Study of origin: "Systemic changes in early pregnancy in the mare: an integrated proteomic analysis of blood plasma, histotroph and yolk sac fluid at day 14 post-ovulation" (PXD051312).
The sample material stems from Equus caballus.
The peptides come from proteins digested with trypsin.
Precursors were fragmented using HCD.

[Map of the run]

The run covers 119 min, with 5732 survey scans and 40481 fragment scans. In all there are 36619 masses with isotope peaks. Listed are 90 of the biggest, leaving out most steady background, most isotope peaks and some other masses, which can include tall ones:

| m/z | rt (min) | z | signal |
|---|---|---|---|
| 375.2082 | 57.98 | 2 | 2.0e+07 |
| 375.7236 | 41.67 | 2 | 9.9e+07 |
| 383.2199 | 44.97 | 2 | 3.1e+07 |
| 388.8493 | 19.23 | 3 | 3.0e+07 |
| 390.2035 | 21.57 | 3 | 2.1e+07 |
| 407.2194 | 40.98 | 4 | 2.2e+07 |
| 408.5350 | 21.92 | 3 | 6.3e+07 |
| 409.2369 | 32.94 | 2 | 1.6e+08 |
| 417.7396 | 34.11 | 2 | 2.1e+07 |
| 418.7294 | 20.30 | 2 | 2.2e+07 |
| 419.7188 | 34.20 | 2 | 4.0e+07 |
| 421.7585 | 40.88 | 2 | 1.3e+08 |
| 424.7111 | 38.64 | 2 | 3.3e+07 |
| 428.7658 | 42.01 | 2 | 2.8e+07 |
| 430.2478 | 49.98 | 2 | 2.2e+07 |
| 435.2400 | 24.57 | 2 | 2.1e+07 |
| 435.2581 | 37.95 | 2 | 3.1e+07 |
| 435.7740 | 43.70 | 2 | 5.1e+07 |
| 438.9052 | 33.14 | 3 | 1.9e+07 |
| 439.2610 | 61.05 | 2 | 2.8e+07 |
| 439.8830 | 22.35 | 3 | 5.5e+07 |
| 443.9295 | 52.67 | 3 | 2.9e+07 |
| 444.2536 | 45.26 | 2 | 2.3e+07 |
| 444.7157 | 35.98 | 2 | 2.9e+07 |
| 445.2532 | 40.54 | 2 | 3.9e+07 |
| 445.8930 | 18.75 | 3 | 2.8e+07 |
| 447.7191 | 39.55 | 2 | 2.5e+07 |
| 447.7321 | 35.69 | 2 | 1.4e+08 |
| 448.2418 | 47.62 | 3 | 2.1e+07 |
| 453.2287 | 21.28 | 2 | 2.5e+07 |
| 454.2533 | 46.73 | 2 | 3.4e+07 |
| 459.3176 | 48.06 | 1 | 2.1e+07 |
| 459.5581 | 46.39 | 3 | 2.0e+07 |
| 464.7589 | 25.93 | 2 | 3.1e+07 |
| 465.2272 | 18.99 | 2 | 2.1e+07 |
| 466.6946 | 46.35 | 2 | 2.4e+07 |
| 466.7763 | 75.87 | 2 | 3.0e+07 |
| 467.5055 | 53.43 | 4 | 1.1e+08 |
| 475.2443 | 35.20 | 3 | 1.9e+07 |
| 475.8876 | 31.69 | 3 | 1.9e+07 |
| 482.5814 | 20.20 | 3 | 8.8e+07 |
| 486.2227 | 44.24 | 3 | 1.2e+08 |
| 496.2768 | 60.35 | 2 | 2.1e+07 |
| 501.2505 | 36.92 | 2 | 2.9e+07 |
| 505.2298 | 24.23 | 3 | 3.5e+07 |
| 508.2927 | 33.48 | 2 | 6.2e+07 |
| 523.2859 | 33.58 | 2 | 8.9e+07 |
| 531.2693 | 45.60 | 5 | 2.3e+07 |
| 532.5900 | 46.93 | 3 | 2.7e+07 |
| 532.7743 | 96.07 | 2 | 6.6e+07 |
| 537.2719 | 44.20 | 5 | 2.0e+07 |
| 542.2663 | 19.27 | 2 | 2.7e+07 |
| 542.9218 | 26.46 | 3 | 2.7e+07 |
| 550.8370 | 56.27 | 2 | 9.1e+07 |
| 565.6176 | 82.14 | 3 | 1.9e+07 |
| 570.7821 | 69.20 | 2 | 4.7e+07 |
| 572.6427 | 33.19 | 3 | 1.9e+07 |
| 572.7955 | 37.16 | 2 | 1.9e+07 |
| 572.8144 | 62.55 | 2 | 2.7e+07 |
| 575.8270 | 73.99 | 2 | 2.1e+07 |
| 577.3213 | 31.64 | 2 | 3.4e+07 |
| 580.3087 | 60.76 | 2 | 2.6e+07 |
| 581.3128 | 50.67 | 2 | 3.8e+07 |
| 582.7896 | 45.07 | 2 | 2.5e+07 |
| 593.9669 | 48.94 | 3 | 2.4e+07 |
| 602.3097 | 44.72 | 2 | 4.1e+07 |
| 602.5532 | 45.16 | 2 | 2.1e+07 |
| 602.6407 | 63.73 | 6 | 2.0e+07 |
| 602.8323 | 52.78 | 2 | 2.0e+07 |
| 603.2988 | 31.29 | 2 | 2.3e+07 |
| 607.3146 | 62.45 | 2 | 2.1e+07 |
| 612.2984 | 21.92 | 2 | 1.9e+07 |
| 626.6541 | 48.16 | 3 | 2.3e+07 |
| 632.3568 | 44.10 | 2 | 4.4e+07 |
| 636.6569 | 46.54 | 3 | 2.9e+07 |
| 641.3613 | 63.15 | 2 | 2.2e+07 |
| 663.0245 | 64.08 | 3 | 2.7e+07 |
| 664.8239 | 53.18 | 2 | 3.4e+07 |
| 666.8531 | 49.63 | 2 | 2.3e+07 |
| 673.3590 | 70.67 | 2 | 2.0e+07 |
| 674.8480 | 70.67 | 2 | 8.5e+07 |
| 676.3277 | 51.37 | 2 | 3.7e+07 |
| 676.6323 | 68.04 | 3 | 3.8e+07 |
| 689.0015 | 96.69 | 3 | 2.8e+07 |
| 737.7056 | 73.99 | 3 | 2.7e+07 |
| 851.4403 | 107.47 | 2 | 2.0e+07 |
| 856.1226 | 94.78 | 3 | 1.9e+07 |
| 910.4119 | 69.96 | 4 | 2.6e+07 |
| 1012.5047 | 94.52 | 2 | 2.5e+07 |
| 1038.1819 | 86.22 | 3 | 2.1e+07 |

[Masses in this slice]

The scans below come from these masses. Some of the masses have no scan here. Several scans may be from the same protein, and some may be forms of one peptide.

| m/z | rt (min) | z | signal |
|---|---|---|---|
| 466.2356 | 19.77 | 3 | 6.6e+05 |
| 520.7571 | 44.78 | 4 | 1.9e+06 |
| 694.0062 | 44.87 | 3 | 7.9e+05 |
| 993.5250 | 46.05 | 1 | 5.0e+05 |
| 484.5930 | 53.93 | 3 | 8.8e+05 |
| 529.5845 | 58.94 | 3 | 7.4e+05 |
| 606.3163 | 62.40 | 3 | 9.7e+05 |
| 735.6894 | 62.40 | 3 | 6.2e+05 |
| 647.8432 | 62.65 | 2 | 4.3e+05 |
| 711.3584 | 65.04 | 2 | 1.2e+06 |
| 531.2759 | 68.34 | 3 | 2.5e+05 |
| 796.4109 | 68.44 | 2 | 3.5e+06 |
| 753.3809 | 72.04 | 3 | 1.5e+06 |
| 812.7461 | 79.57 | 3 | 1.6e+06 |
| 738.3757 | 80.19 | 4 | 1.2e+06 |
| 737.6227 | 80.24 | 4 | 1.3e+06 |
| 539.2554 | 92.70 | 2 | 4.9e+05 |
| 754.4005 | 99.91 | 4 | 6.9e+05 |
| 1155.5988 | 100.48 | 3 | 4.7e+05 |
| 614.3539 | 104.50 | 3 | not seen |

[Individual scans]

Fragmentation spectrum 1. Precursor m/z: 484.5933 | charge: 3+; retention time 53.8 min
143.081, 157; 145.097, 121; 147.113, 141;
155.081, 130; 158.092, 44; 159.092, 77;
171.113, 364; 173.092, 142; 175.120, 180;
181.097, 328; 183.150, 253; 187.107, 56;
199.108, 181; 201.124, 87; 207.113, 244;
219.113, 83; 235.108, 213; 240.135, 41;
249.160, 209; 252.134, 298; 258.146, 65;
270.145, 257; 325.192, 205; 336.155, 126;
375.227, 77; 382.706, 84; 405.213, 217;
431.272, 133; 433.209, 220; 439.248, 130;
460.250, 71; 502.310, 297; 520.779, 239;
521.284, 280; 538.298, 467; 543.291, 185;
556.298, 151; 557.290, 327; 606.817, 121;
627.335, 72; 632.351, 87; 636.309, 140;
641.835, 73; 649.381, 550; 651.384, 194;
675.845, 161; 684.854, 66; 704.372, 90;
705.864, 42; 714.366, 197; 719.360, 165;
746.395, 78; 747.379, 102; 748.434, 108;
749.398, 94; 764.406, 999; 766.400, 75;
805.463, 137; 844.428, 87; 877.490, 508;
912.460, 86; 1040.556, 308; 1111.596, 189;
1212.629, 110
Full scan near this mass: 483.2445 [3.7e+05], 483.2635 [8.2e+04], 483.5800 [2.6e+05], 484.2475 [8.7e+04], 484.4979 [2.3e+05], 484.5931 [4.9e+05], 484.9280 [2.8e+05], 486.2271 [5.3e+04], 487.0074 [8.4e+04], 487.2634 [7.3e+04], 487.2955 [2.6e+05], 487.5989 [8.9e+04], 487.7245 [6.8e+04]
Peaks accounted for: b2 143.081, int(TA-CO) 145.097, y1 147.113, int(TA-H2O) 155.081, int(PT-CO) 171.113, int(TA) 173.092, int(PT-H2O) 181.097, int(PT) 199.108, int(AY-CO) 207.113, int(FA) 219.113, int(AY) 235.108, b3 240.135, int(APT-H2O) 252.134, y2-NH3 258.146, int(APT) 270.145, y5 2+ 325.192, int(TAY) 336.155, y6 2+ 382.706, y3 431.272, int(PTAY) 433.209, y7 2+ 439.248, y4 502.310, y8 2+ 520.779, y8 2+ iso1 521.284, y9 2+ 556.298, y10 2+ 606.817, y5-NH3 632.351, y5 649.381, y6-H2O 746.395, y6-NH3 747.379, y6 764.406, y7 877.490, y8 1040.556, y9 1111.596, y10 1212.629
Peptide candidates:
#1 AAPTAYIDFARQK - secure, 99%

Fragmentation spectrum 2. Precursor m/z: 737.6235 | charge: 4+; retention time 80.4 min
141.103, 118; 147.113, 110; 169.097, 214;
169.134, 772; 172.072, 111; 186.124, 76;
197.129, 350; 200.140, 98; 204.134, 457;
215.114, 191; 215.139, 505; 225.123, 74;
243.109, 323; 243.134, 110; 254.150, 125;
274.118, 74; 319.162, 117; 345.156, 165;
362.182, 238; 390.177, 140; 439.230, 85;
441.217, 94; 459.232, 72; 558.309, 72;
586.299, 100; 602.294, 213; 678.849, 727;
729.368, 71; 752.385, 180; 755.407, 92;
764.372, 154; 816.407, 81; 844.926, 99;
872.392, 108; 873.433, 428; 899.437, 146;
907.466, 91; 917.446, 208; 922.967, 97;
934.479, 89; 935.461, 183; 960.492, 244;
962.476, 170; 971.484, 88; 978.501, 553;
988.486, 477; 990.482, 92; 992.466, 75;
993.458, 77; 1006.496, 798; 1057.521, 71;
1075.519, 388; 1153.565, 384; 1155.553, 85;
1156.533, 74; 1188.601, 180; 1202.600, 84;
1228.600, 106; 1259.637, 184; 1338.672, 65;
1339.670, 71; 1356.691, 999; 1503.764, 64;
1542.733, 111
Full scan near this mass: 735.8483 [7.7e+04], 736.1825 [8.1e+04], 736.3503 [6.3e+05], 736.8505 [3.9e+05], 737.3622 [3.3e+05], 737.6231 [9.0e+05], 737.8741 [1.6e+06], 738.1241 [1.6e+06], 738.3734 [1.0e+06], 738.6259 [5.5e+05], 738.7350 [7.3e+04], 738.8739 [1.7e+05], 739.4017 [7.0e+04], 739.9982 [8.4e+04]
Peaks accounted for: int(AP-CO) 141.103, y1 147.113, int(AP) 169.097, int(PV-CO) 169.134, int(GGG) 172.072, y2-H2O 186.124, int(PV) 197.129, y2 204.134, a2 215.139, b2-H2O 225.123, int(GGGA) 243.109, b2 243.134, int(PVG) 254.150, y3 319.162, int(PVGGGA) 439.230, y5 602.294, y12 2+ 678.849, b7-H2O 729.368, y13 2+ 752.385, y15 2+ 816.407, b18 2+ 844.926, y17 2+ 873.433, a9 907.466, b9-H2O 917.446, y18 2+ 922.967, b9 935.461, a10 978.501, y8 988.486, b10 1006.496, y9 1075.519, y10 1188.601, b13 1259.637, y12-H2O 1338.672, y12-NH3 1339.670, y12 1356.691, y13 1503.764
Peptide candidates:
#1 ELSFGRGSTAPVGGGAFPAISTREPWDGK - secure, 99%

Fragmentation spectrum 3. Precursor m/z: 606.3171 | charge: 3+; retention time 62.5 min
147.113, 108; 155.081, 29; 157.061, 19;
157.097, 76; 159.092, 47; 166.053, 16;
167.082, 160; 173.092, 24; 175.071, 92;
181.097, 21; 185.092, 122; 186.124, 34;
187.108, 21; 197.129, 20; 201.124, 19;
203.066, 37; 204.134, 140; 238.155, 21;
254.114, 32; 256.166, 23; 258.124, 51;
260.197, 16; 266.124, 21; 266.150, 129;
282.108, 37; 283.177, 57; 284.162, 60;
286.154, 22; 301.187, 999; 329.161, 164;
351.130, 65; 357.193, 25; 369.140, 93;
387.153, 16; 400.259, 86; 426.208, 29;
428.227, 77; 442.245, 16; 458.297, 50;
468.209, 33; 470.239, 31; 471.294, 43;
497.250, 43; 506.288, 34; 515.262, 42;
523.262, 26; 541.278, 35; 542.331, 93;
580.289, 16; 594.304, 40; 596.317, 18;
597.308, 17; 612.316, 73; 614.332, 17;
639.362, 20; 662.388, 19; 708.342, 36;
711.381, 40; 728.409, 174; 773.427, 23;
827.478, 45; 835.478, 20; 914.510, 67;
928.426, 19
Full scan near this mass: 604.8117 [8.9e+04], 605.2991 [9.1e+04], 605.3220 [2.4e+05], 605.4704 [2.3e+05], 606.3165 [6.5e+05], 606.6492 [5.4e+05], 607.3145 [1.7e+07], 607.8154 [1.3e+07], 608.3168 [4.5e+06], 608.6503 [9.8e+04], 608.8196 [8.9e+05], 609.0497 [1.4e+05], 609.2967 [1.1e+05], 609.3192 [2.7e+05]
Peaks accounted for: y1 147.113, y2 260.197, b2 266.124, y4 458.297, b5 523.262, b6 580.289, y6 662.388, b7 708.342, b9 928.426
Peptide candidates:
#1 HQSLGGQYGVQGFPTIK - probable, 90%
Likely interfering peptide: DSPSVWAAVPGK, charge 2, m/z 607.31; its peaks: b2 203.066, y2 204.134, y3 301.187, b4 387.153, y5 471.294, y6 542.331, y7 728.409, y8 827.478, y9 914.510

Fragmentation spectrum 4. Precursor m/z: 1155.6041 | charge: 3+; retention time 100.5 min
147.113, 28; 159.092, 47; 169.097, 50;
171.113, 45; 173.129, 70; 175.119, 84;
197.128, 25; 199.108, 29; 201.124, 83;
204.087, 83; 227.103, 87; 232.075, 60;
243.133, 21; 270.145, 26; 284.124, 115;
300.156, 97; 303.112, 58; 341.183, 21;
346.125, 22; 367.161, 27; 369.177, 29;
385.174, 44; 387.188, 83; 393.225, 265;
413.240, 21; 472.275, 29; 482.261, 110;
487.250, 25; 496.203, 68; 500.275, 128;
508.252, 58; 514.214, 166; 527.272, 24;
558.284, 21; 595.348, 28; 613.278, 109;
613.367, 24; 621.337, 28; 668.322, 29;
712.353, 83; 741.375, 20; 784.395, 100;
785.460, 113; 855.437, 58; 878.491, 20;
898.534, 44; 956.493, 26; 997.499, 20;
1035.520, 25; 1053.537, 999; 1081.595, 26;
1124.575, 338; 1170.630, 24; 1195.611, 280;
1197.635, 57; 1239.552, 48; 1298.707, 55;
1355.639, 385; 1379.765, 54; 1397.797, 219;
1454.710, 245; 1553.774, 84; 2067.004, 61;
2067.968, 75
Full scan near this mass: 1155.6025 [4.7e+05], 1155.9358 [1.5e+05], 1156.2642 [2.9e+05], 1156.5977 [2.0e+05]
Peaks accounted for: int(PA) 169.097, int(LG) 171.113, a2 173.129, y1 175.119, int(VP) 197.128, int(PT) 199.108, b2 201.124, int(C(+57.02)A) 232.075, int(EL) 243.133, int(APT) 270.145, int(PAD) 284.124, int(LGE) 300.156, int(C(+57.02)AA) 303.112, int(AAPT) 341.183, int(DTE) 346.125, b4-H2O 369.177, int(PADT) 385.174, b4 387.188, y3 393.225, int(LGEL) 413.240, a5 472.275, b5-H2O 482.261, b5 500.275, y4 508.252, int(PADTE) 514.214, y9 2+ 527.272, b6-H2O 595.348, y5 621.337, y6 784.395, y7 855.437, y8 956.493, y9-H2O 1035.520, y9 1053.537, b11-H2O 1081.595, y10 1124.575, b12 1170.630, y11 1195.611, y12 1355.639, b14 1397.797, y13 1454.710, y14 1553.774, y19 2067.004
Peptide candidates:
#1 SLGELISTLNAAKVPADTEVVC(+57.02)AAPTAYIDFAR at M+1 - secure, 99%

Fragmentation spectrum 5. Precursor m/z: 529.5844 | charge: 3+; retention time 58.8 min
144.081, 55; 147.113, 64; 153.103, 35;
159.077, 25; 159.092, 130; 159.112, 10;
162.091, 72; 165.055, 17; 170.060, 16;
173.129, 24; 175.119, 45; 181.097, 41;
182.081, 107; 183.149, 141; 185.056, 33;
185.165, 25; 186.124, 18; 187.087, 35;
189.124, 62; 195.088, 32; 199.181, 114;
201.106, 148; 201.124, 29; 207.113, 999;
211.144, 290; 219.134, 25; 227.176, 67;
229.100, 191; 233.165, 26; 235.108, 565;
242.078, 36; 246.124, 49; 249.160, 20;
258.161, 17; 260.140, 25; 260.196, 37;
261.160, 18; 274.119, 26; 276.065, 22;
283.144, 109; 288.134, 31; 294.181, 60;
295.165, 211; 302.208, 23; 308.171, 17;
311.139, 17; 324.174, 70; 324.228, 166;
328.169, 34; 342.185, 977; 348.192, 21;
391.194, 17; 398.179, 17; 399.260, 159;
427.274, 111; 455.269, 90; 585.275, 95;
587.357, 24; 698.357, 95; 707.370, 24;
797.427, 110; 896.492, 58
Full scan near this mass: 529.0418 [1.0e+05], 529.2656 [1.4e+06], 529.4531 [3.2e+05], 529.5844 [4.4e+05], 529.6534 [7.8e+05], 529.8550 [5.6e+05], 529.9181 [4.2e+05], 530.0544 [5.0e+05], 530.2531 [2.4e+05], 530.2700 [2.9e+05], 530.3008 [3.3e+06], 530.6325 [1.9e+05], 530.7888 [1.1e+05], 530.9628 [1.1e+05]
Peaks accounted for: imm. W 159.092, y1 175.119, b2 276.065, y3 391.194, y5 585.275, y6 698.357, y7 797.427, y8 896.492
Peptide candidates:
#1 DC(+57.02)GATWVVLGHSER - probable, 90%

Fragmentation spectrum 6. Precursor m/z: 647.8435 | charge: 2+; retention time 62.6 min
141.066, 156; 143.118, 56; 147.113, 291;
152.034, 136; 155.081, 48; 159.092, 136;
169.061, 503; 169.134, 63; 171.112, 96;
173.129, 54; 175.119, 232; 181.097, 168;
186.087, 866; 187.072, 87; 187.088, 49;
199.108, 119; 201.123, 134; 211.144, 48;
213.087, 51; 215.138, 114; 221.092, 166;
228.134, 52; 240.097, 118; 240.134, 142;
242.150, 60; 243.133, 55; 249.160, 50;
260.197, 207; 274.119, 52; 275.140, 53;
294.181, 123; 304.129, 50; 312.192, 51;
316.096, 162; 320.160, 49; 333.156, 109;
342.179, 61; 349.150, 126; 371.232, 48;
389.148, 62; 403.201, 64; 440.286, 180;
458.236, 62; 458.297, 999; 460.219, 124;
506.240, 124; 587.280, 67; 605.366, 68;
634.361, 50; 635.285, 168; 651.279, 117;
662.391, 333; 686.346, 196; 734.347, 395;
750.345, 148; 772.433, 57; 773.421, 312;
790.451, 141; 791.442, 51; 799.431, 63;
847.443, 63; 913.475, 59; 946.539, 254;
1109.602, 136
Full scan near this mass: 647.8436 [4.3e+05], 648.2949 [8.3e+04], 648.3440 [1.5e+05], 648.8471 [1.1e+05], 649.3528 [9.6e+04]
Against scan 3, the neutral mass is about 522.26 Da lighter. The peaks in common include scan 3's y1, y2, y4 and y6. Shifted by that mass: that scan's b7 to 186.087 (b2 here).
Peaks accounted for: y1 147.113, b2-NH3 169.061, int(PT-CO) 171.112, int(PT-H2O) 181.097, b2 186.087, int(PT) 199.108, int(TI) 215.138, int(YG) 221.092, int(VQ) 228.134, y2 260.197, int(PTI-H2O) 294.181, int(PTI) 312.192, int(YGV) 320.160, int(QGF) 333.156, int(GVQG) 342.179, b3 349.150, b4-NH3 389.148, int(GFPT) 403.201, y4-H2O 440.286, y4 458.297, y5 605.366, y6 662.391, y7-H2O 772.433, y7-NH3 773.421, y7 790.451, y9 946.539, y10 1109.602
Peptide candidates:
#1 GQYGVQGFPTIK - secure, 99%

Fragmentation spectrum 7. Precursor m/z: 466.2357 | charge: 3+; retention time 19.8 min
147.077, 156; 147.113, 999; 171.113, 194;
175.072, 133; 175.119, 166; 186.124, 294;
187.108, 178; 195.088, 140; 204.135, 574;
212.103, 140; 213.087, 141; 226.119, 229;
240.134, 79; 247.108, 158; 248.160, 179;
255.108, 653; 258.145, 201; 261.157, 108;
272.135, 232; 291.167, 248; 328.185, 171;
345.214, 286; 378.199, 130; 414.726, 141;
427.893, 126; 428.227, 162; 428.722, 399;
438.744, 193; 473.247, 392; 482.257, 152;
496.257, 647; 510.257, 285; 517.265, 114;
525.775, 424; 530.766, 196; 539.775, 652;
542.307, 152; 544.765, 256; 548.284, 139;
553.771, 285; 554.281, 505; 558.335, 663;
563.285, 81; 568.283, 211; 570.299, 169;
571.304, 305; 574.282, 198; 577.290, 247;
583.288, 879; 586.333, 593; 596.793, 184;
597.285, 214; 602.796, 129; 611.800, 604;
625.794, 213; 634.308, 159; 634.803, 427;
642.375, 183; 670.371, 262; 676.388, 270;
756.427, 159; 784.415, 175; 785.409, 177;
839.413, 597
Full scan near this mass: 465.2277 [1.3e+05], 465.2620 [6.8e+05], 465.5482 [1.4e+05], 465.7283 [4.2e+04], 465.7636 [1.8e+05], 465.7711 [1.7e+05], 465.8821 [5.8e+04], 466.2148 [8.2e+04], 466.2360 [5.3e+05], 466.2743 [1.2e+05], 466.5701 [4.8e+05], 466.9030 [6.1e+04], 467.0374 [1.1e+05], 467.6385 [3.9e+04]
Peaks accounted for: y1 147.113, y2-H2O 186.124, y2-NH3 187.108, y2 204.135, b2-NH3 255.108, b2 272.135, y3 291.167, b6 2+ 328.185, y4 378.199, y13 3+ 427.893, y13 3+ iso1 428.227, b9 2+ 428.722, b10 2+ 510.257, b11-H2O 2+ 544.765, b11 2+ 553.771, y12-H2O 2+ 554.281, y12 2+ 563.285, b12 2+ 597.285, b13 2+ 625.794, b9-NH3 839.413
Peptide candidates:
#1 DRLGGRSGGYSSGK - secure, 99%

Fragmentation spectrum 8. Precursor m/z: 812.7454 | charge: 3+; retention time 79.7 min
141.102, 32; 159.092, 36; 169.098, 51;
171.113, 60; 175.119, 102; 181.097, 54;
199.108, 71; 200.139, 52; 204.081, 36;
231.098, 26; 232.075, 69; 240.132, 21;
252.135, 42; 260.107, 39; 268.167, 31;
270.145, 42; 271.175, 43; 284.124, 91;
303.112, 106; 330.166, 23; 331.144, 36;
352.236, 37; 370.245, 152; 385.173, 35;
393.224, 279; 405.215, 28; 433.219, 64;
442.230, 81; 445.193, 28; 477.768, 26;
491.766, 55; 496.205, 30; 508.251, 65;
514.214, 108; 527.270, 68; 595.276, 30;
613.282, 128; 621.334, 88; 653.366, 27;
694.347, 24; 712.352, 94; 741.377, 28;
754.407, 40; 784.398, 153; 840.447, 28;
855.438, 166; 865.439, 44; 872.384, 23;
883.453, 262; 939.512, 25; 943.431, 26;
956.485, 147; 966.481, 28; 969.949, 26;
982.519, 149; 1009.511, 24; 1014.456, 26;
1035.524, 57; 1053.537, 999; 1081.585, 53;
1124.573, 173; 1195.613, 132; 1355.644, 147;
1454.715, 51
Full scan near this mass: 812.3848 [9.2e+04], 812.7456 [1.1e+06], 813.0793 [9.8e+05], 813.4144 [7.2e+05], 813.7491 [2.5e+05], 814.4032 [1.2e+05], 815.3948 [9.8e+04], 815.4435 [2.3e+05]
Peaks accounted for: int(PA-CO) 141.102, int(PA) 169.098, int(PT-CO) 171.113, y1 175.119, int(PT-H2O) 181.097, int(PT) 199.108, int(AK) 200.139, int(C(+57.02)A-CO) 204.081, int(TE) 231.098, int(C(+57.02)A) 232.075, int(AAP) 240.132, int(APT-H2O) 252.135, int(VC(+57.02)) 260.107, int(VPA) 268.167, int(APT) 270.145, b3 271.175, int(PAD) 284.124, int(C(+57.02)AA) 303.112, int(TEV) 330.166, int(VC(+57.02)A) 331.144, b4-H2O 352.236, b4 370.245, int(PADT) 385.173, y3 393.224, b9-H2O 2+ 433.219, b9 2+ 442.230, int(DTEV) 445.193, b10 2+ 491.766, y4 508.251, int(PADTE) 514.214, y9 2+ 527.270, int(PADTEV) 613.282, y5 621.334, b7 653.366, b8 754.407, y6 784.398, y7 855.438, b9-H2O 865.439, b9 883.453, y8 956.485, b10 982.519, y9-H2O 1035.524, y9 1053.537, b11 1081.585, y10 1124.573, y11 1195.613, y12 1355.644, y13 1454.715
Peptide candidates:
#1 AAKVPADTEVVC(+57.02)AAPTAYIDFAR - secure, 99%

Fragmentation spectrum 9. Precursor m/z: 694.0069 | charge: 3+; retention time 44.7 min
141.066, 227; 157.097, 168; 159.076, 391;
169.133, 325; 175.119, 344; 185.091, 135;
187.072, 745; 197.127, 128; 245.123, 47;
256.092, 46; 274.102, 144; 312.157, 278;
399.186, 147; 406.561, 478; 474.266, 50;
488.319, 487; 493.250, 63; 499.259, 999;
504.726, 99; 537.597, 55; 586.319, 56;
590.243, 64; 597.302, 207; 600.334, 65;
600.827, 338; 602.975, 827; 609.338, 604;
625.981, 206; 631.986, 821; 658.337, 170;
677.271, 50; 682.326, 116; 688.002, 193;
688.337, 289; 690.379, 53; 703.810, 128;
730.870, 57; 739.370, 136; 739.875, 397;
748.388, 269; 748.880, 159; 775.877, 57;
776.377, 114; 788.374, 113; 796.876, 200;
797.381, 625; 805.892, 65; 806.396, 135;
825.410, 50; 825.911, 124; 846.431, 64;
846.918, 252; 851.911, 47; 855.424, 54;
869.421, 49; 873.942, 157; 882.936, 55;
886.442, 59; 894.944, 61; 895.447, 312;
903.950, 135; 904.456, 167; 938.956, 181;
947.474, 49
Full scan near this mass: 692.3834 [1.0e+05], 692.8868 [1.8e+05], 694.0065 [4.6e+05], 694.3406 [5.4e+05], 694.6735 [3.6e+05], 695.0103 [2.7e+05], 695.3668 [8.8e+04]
Peaks accounted for: int(SP-CO) 157.097, a2 159.076, int(PV-CO) 169.133, y1 175.119, int(SP) 185.091, b2 187.072, int(PV) 197.127, y2-NH3 245.123, b3-H2O 256.092, b3 274.102, int(PVD) 312.157, int(SPVD) 399.186, y8 2+ 474.266, y4 488.319, y5-NH3 586.319, int(PVDYD) 590.243, y11-H2O 2+ 600.334, y11-NH3 2+ 600.827, y16 3+ 602.975, y11 2+ 609.338, y17 3+ 631.986, y12-NH3 2+ 658.337, prec-H2O 3+ 688.002, prec-NH3 3+ 688.337, y6 690.379, y13-H2O 2+ 739.370, y13-NH3 2+ 739.875, y13 2+ 748.388, y14-NH3 2+ 797.381, y14 2+ 805.892, y15-H2O 2+ 846.431, y15-NH3 2+ 846.918, y15 2+ 855.424, y16-H2O 2+ 894.944, y16-NH3 2+ 895.447, y16 2+ 903.950, y16 2+ iso1 904.456, y17-NH3 2+ 938.956, y17 2+ 947.474
Peptide candidates:
#1 GESPVDYDGGRTRSDIISR - secure, 99%

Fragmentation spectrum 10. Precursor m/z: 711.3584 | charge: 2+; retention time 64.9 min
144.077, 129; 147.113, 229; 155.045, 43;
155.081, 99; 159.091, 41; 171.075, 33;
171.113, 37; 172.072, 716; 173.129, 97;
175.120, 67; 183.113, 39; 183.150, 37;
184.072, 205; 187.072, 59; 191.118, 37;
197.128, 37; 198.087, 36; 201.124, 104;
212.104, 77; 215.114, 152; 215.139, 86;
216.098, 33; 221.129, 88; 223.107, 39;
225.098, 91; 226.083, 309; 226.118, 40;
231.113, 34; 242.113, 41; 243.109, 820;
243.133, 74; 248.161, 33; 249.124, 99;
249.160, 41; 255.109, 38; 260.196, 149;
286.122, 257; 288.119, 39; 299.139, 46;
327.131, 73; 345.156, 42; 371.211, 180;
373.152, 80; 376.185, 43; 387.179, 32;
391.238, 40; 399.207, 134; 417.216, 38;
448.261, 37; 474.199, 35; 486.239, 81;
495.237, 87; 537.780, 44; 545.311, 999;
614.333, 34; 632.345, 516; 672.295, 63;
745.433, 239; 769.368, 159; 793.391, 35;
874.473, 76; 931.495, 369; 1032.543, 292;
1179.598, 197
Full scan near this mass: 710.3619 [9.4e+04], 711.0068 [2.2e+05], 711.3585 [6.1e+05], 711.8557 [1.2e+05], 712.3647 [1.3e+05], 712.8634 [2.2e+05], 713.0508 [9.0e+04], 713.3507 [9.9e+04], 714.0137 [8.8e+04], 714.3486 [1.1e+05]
Peaks accounted for: a2 144.077, y1 147.113, b2-NH3 155.045, int(PG) 155.081, b2 172.072, int(IS-CO) 173.129, int(IS-H2O) 183.113, int(GE) 187.072, int(IS) 201.124, a3 215.114, int(EI-CO) 215.139, int(FT-CO) 221.129, b3-H2O 225.098, b3-NH3 226.083, int(FT-H2O) 231.113, int(SPG) 242.113, b3 243.109, int(EI) 243.133, int(FT) 249.124, y2 260.196, int(PGM) 286.122, int(TGE) 288.119, b4-NH3 373.152, y3 391.238, int(PGMI) 399.207, y4 448.261, b5-NH3 474.199, y5 545.311, y6-H2O 614.333, y6 632.345, y7 745.433, y8 874.473, y9 931.495, y10 1032.543, y11 1179.598
Peptide candidates:
#1 NGAFTGEISPGMIK - secure, 99%

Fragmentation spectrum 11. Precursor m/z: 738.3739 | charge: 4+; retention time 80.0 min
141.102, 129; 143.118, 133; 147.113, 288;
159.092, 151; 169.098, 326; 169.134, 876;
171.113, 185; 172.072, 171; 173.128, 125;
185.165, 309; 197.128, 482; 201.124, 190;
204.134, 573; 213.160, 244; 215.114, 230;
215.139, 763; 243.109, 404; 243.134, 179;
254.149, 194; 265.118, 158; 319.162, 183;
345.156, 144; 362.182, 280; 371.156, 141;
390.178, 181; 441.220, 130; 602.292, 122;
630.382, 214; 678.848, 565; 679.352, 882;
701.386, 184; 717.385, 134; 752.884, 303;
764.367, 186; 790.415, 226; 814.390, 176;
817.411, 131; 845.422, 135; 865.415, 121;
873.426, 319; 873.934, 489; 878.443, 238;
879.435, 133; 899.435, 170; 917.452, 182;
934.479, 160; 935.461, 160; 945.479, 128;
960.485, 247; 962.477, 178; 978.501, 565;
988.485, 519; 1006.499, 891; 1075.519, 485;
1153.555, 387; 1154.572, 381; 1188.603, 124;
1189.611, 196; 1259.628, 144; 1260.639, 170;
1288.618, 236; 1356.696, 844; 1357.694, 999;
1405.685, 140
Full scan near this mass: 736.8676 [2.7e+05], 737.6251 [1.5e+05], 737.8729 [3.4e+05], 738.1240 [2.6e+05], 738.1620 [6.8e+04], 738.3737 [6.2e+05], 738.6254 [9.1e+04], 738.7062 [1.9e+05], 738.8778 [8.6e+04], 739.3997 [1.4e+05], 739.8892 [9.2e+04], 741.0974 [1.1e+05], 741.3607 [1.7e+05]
Peaks accounted for: y1 147.113, imm. W 159.092, int(GGG) 172.072, y2 204.134, a2 215.139, int(GGGA) 243.109, b2 243.134, int(PVG) 254.149, y3 319.162, y5 602.292, y12 2+ 678.848, y12 2+ iso1 679.352, y17 2+ 873.426, y17 2+ iso1 873.934, b9-H2O 917.452, b9 935.461, a10 978.501, y8 988.485, b10 1006.499, y9 1075.519, y10 1188.603, y10 iso1 1189.611, b13 1259.628, b13 iso1 1260.639, y12 1356.696, y12 iso1 1357.694
Peptide candidates:
#1 ELSFGRGSTAPVGGGAFPAISTREPWDGK at M+3 - probable, 90%

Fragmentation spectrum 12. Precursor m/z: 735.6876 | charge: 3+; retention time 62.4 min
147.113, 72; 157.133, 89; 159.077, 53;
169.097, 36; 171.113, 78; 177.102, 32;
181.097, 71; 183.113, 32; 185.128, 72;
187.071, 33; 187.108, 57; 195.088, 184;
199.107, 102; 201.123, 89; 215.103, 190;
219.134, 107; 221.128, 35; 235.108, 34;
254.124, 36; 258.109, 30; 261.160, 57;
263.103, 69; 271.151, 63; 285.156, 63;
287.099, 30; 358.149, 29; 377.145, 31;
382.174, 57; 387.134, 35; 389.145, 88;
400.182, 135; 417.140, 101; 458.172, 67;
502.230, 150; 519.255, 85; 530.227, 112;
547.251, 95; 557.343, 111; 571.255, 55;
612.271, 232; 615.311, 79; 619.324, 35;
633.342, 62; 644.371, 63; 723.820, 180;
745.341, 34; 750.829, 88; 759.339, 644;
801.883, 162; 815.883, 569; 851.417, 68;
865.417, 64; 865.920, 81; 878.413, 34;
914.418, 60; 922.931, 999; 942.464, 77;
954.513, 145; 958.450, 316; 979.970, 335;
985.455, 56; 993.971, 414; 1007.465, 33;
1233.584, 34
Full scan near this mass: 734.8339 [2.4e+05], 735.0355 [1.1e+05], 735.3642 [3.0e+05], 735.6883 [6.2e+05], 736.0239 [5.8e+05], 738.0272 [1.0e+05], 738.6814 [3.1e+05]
Peaks accounted for: int(AI-CO) 157.133, int(GE-CO) 159.077, int(AI) 185.128, int(GE) 187.071, int(VD-CO) 187.108, y2-H2O 201.123, int(VD) 215.103, y2 219.134, b2-NH3 254.124, int(GEA) 258.109, b2 271.151, b5 612.271, b13 2+ 723.820, b14-NH3 2+ 750.829, b14 2+ 759.339, b15 2+ 815.883, b16 2+ 865.417, b16 2+ iso1 865.920, b17-NH3 2+ 914.418, b17 2+ 922.931, b18 2+ 958.450, b19-NH3 2+ 985.455, b19 2+ 993.971
Peptide candidates:
#1 NRPEDYQGGRSGEAIVDAALS - probable, 90%

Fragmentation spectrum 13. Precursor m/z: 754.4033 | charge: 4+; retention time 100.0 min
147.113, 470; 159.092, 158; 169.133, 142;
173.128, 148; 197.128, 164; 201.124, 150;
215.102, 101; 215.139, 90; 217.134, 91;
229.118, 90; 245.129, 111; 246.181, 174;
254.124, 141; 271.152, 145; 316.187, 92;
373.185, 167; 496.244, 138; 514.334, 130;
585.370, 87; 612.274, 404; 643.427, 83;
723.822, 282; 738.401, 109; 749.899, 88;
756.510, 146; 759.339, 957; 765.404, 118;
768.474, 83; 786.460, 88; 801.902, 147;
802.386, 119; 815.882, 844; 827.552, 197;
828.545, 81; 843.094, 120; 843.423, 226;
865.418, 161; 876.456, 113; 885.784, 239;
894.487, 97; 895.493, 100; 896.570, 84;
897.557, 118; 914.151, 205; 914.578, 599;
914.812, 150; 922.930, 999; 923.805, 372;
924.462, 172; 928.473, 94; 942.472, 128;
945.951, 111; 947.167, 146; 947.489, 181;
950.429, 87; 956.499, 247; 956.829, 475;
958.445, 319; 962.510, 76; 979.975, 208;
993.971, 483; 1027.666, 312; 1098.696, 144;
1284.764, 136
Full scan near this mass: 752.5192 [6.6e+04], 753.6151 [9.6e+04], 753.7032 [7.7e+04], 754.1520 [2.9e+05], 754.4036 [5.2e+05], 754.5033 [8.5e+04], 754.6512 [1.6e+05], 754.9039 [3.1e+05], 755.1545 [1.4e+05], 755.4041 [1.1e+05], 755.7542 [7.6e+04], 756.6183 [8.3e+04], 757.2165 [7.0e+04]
Peaks accounted for: y1 147.113, int(LS-CO) 173.128, int(LS) 201.124, int(VD) 215.102, y2 246.181, b2-NH3 254.124, b2 271.152, y9 2+ 514.334, y11 2+ 585.370, b5 612.274, y5 643.427, b13 2+ 723.822, prec-NH3 4+ 749.899, y6 756.510, b14 2+ 759.339, b15 2+ 815.882, y7 827.552, b24 3+ 843.094, b24 3+ iso1 843.423, b16 2+ 865.418, b25 3+ 885.784, y8-H2O 896.570, y8-NH3 897.557, y8 914.578, b17 2+ 922.930, b27 3+ 956.499, b27 3+ iso1 956.829, b18 2+ 958.445, b19 2+ 993.971, y9 1027.666, y10 1098.696, y12 1284.764
Peptide candidates:
#1 NRPEDYQGGRSGEAIVDAALSALRQLVK at M+1 - secure, 99%

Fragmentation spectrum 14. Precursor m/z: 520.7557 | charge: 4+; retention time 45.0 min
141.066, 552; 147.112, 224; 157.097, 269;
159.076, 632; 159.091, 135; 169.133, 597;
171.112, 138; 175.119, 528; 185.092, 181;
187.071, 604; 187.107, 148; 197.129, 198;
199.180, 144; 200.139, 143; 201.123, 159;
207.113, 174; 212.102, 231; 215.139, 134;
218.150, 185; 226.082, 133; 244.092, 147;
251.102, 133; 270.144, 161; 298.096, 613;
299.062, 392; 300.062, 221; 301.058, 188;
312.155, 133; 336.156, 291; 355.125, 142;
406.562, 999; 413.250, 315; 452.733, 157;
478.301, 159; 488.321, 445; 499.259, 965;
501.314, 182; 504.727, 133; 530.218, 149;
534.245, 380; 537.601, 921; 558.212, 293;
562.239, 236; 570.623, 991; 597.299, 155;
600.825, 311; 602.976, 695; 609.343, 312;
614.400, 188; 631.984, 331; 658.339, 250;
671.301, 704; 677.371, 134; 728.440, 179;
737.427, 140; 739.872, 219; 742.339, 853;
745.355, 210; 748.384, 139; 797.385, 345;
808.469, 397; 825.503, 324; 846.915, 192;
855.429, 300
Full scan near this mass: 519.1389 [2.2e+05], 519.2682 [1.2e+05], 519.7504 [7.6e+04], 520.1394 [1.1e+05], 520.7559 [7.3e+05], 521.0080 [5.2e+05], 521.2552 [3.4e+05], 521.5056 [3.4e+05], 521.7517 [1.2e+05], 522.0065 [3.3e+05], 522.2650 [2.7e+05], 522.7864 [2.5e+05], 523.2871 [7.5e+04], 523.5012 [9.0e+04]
Same neutral mass as scan 9, in a different charge state and at about the same time. Recurring here: that scan's b2, y1, y4, y11 2+, y13 2+, y15 2+, y16 3+ and y17 3+.
Peaks accounted for: int(SP-CO) 157.097, a2 159.076, int(PV-CO) 169.133, y1 175.119, int(SP) 185.092, b2 187.071, int(PV) 197.129, int(IS) 201.123, int(PVD) 312.155, y11 3+ 406.562, y4 488.321, y13 3+ 499.259, y14 3+ 537.601, y15 3+ 570.623, y11-NH3 2+ 600.825, y16 3+ 602.976, y11 2+ 609.343, y17 3+ 631.984, y12-NH3 2+ 658.339, y13-NH3 2+ 739.872, y13 2+ 748.384, y14-NH3 2+ 797.385, y15-NH3 2+ 846.915, y15 2+ 855.429
Peptide candidates:
#1 GESPVDYDGGRTRSDIISR - probable, 90%

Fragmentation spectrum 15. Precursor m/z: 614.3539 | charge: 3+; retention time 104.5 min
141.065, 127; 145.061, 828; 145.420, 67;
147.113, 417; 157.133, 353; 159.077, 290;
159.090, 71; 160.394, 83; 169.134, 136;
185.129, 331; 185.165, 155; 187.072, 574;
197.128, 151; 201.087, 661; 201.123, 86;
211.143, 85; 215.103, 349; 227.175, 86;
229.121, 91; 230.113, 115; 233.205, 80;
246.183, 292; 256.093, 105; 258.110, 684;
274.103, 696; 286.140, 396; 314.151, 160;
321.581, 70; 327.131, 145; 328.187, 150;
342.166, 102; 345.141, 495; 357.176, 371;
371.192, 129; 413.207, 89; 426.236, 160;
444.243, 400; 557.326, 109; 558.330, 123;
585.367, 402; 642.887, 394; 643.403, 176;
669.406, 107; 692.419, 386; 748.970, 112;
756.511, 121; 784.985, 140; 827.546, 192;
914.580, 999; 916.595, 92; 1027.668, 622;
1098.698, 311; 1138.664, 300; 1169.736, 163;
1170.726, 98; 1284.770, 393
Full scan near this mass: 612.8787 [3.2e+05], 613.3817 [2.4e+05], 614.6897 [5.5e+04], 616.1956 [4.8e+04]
Peaks accounted for: int(SA-H2O) 141.065, b2 145.061, y1 147.113, int(AI-CO) 157.133, int(SA) 159.077, int(AI) 185.129, int(GE) 187.072, int(EA) 201.087, int(LS) 201.123, int(VD) 215.103, y2 246.183, b3-H2O 256.093, int(GEA) 258.110, b3 274.103, int(VDA) 286.140, b4-H2O 327.131, int(IVD) 328.187, b4 345.141, int(VDAA) 357.176, int(GEAI) 371.192, y11 2+ 585.367, y12 2+ 642.887, y13 2+ 692.419, y14 2+ 748.970, y6 756.511, y7 827.546, y8 914.580, y9 1027.668, y10 1098.698, y11 1169.736, y12 1284.770
Peptide candidates:
#1 SGEAIVDAALSALRQLVK - secure, 99%

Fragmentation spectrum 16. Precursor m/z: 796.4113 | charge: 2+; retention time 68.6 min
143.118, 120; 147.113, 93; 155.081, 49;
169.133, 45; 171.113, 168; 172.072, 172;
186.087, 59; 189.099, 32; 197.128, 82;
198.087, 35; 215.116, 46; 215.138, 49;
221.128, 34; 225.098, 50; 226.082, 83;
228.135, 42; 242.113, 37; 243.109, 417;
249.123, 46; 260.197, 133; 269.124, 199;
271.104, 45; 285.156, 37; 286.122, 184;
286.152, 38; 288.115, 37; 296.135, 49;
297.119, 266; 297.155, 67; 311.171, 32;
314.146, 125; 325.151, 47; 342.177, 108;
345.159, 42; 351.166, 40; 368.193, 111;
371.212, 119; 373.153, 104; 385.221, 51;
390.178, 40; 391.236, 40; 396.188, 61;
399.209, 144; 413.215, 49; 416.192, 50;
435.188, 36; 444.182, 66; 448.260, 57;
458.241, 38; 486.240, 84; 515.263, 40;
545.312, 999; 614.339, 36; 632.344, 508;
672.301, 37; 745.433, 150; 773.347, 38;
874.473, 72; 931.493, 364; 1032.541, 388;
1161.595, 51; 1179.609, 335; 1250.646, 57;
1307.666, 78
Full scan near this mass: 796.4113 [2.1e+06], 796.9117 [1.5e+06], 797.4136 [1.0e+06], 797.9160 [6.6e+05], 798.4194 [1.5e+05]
Against scan 10, the neutral mass is about 170.11 Da heavier. Recurring here: scan 10's y4, y5, y6, y7, y8, y9, y10 and y11. Shifted by that mass: scan 10's b2 to 342.177 (b4 here), b3 to 413.215 (b5 here).
Peaks accounted for: a2 143.118, y1 147.113, int(PG) 155.081, b2 171.113, int(NG) 172.072, int(AN) 186.087, int(FT-CO) 221.128, int(SPG) 242.113, int(ANG) 243.109, int(FT) 249.123, y2 260.197, b3 285.156, int(PGM) 286.122, int(ANGA) 314.146, b4-NH3 325.151, b4 342.177, int(SPGM) 373.153, a5 385.221, int(NGAF) 390.178, y3 391.236, b5-NH3 396.188, int(PGMI) 399.209, b5 413.215, int(FTGE) 435.188, y4 448.260, y5 545.312, y6-H2O 614.339, y6 632.344, y7 745.433, y8 874.473, y9 931.493, y10 1032.541, y11-H2O 1161.595, y11 1179.609, y12 1250.646, y13 1307.666
Peptide candidates:
#1 VANGAFTGEISPGMIK - secure, 99%

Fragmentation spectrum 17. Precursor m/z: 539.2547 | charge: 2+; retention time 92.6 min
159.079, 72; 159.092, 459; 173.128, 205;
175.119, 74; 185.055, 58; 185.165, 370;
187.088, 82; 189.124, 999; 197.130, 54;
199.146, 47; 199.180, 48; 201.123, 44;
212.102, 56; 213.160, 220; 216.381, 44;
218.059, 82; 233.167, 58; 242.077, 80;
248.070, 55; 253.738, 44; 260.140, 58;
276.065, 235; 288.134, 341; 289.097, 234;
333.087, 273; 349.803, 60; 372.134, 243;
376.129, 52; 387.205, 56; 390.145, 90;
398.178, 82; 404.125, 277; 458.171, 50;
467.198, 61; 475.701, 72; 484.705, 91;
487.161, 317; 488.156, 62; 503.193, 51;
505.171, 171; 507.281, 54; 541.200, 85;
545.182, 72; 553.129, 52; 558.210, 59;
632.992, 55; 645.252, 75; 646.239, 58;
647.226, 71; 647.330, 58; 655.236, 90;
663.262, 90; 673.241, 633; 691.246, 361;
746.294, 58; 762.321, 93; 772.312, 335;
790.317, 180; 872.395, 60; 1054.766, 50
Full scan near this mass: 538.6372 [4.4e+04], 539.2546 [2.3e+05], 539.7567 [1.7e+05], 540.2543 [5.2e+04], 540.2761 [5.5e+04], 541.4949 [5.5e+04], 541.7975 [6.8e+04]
Peaks accounted for: imm. W 159.092, int(VL-CO) 185.165, y2 189.124, int(VL) 213.160, int(C(+57.02)G) 218.059, a2 248.070, int(TW-CO) 260.140, b2 276.065, int(TW) 288.134, int(C(+57.02)GA) 289.097, b3 333.087, a4 376.129, int(TWV) 387.205, int(C(+57.02)GAT) 390.145, b4 404.125, b5-H2O 487.161, b5 505.171, b6-H2O 673.241, b6 691.246, a7 762.321, b7-H2O 772.312, b7 790.317
Peptide candidates:
#1 DC(+57.02)GATWVVLG - secure, 99%

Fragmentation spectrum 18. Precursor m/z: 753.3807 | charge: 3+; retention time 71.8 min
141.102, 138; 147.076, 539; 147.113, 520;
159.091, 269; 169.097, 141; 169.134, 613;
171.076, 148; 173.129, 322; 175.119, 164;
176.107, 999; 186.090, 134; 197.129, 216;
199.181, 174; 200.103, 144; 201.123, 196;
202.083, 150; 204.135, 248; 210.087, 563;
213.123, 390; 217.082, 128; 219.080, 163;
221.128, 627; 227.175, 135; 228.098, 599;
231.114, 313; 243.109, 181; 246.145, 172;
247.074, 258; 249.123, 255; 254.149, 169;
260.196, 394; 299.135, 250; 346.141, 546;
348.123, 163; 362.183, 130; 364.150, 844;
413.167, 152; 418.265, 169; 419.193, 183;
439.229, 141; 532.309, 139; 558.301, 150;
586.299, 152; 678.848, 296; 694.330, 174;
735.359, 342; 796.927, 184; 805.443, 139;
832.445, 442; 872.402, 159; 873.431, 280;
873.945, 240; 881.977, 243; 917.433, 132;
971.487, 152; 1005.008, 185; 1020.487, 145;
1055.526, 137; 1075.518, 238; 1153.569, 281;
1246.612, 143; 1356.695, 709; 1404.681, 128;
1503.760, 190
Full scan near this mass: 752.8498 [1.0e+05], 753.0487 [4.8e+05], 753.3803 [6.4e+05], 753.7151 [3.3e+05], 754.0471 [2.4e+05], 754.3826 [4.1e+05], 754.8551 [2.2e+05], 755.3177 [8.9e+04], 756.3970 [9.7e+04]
Compared with scan 2, the neutral mass is about 689.34 Da lighter. The peaks in common include scan 2's y1, y2, y9, y12, y12 2+, y13 and y17 2+.
Peaks accounted for: y1 147.113, imm. W 159.091, y2 204.135, b3-H2O 228.098, int(GGGA) 243.109, int(PVG) 254.149, b4-H2O 299.135, int(PVGGGA) 439.229, y12 2+ 678.848, y17 2+ 873.431, y19 2+ 971.487, y9 1075.518, y12 1356.695, y13 1503.760
Peptide candidates:
#1 GSTAPVGGGAFPAISTREPWDGK - probable, 90%
#2 FTDMVATAENRQTFINSAIK at M+1 - outside chance, 5%

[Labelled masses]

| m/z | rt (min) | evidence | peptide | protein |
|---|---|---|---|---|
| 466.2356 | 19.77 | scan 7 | DRLGGRSGGYSSGK | PDIA6 |
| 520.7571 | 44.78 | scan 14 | GESPVDYDGGRTRSDIISR | PDIA6 |
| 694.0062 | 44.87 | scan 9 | GESPVDYDGGRTRSDIISR | PDIA6 |
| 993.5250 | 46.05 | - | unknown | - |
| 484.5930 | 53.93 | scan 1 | AAPTAYIDFARQK | TPI1 |
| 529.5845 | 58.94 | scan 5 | DC(+57.02)GATWVVLGHSER | TPI1 |
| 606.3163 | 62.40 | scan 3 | HQSLGGQYGVQGFPTIK | PDIA6 |
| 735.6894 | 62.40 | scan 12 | NRPEDYQGGRSGEAIVDAALS | PDIA6 |
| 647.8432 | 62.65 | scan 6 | GQYGVQGFPTIK | PDIA6 |
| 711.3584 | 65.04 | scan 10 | NGAFTGEISPGMIK | TPI1 |
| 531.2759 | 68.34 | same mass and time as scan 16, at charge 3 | VANGAFTGEISPGMIK | TPI1 |
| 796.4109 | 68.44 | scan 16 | VANGAFTGEISPGMIK | TPI1 |
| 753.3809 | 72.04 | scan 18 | GSTAPVGGGAFPAISTREPWDGK | PDIA6 |
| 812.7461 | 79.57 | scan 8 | AAKVPADTEVVC(+57.02)AAPTAYIDFAR | TPI1 |
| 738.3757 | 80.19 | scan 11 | ELSFGRGSTAPVGGGAFPAISTREPWDGK at M+3 | PDIA6 |
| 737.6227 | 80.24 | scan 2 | ELSFGRGSTAPVGGGAFPAISTREPWDGK | PDIA6 |
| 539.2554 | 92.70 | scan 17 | DC(+57.02)GATWVVLG | TPI1 |
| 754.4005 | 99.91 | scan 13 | NRPEDYQGGRSGEAIVDAALSALRQLVK at M+1 | PDIA6 |
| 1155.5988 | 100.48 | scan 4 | SLGELISTLNAAKVPADTEVVC(+57.02)AAPTAYIDFAR at M+1 | TPI1 |
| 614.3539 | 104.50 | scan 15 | SGEAIVDAALSALRQLVK | PDIA6 |

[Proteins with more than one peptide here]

- Scans 1, 4, 5, 8, 10, 16 and 17: 7 peptides of Triosephosphate isomerase (TPI1, F6TZS9). These scans cover residues 58-92 and 107-136 of its 286 residues.
- Scans 2, 3, 6, 7, 9, 11, 12, 13, 14, 15 and 18: 9 peptides of Protein disulfide-isomerase A6 (PDIA6, A0A9L0RAL3). These scans cover residues 86-102, 109-150, 246-264 and 430-458 of its 483 residues.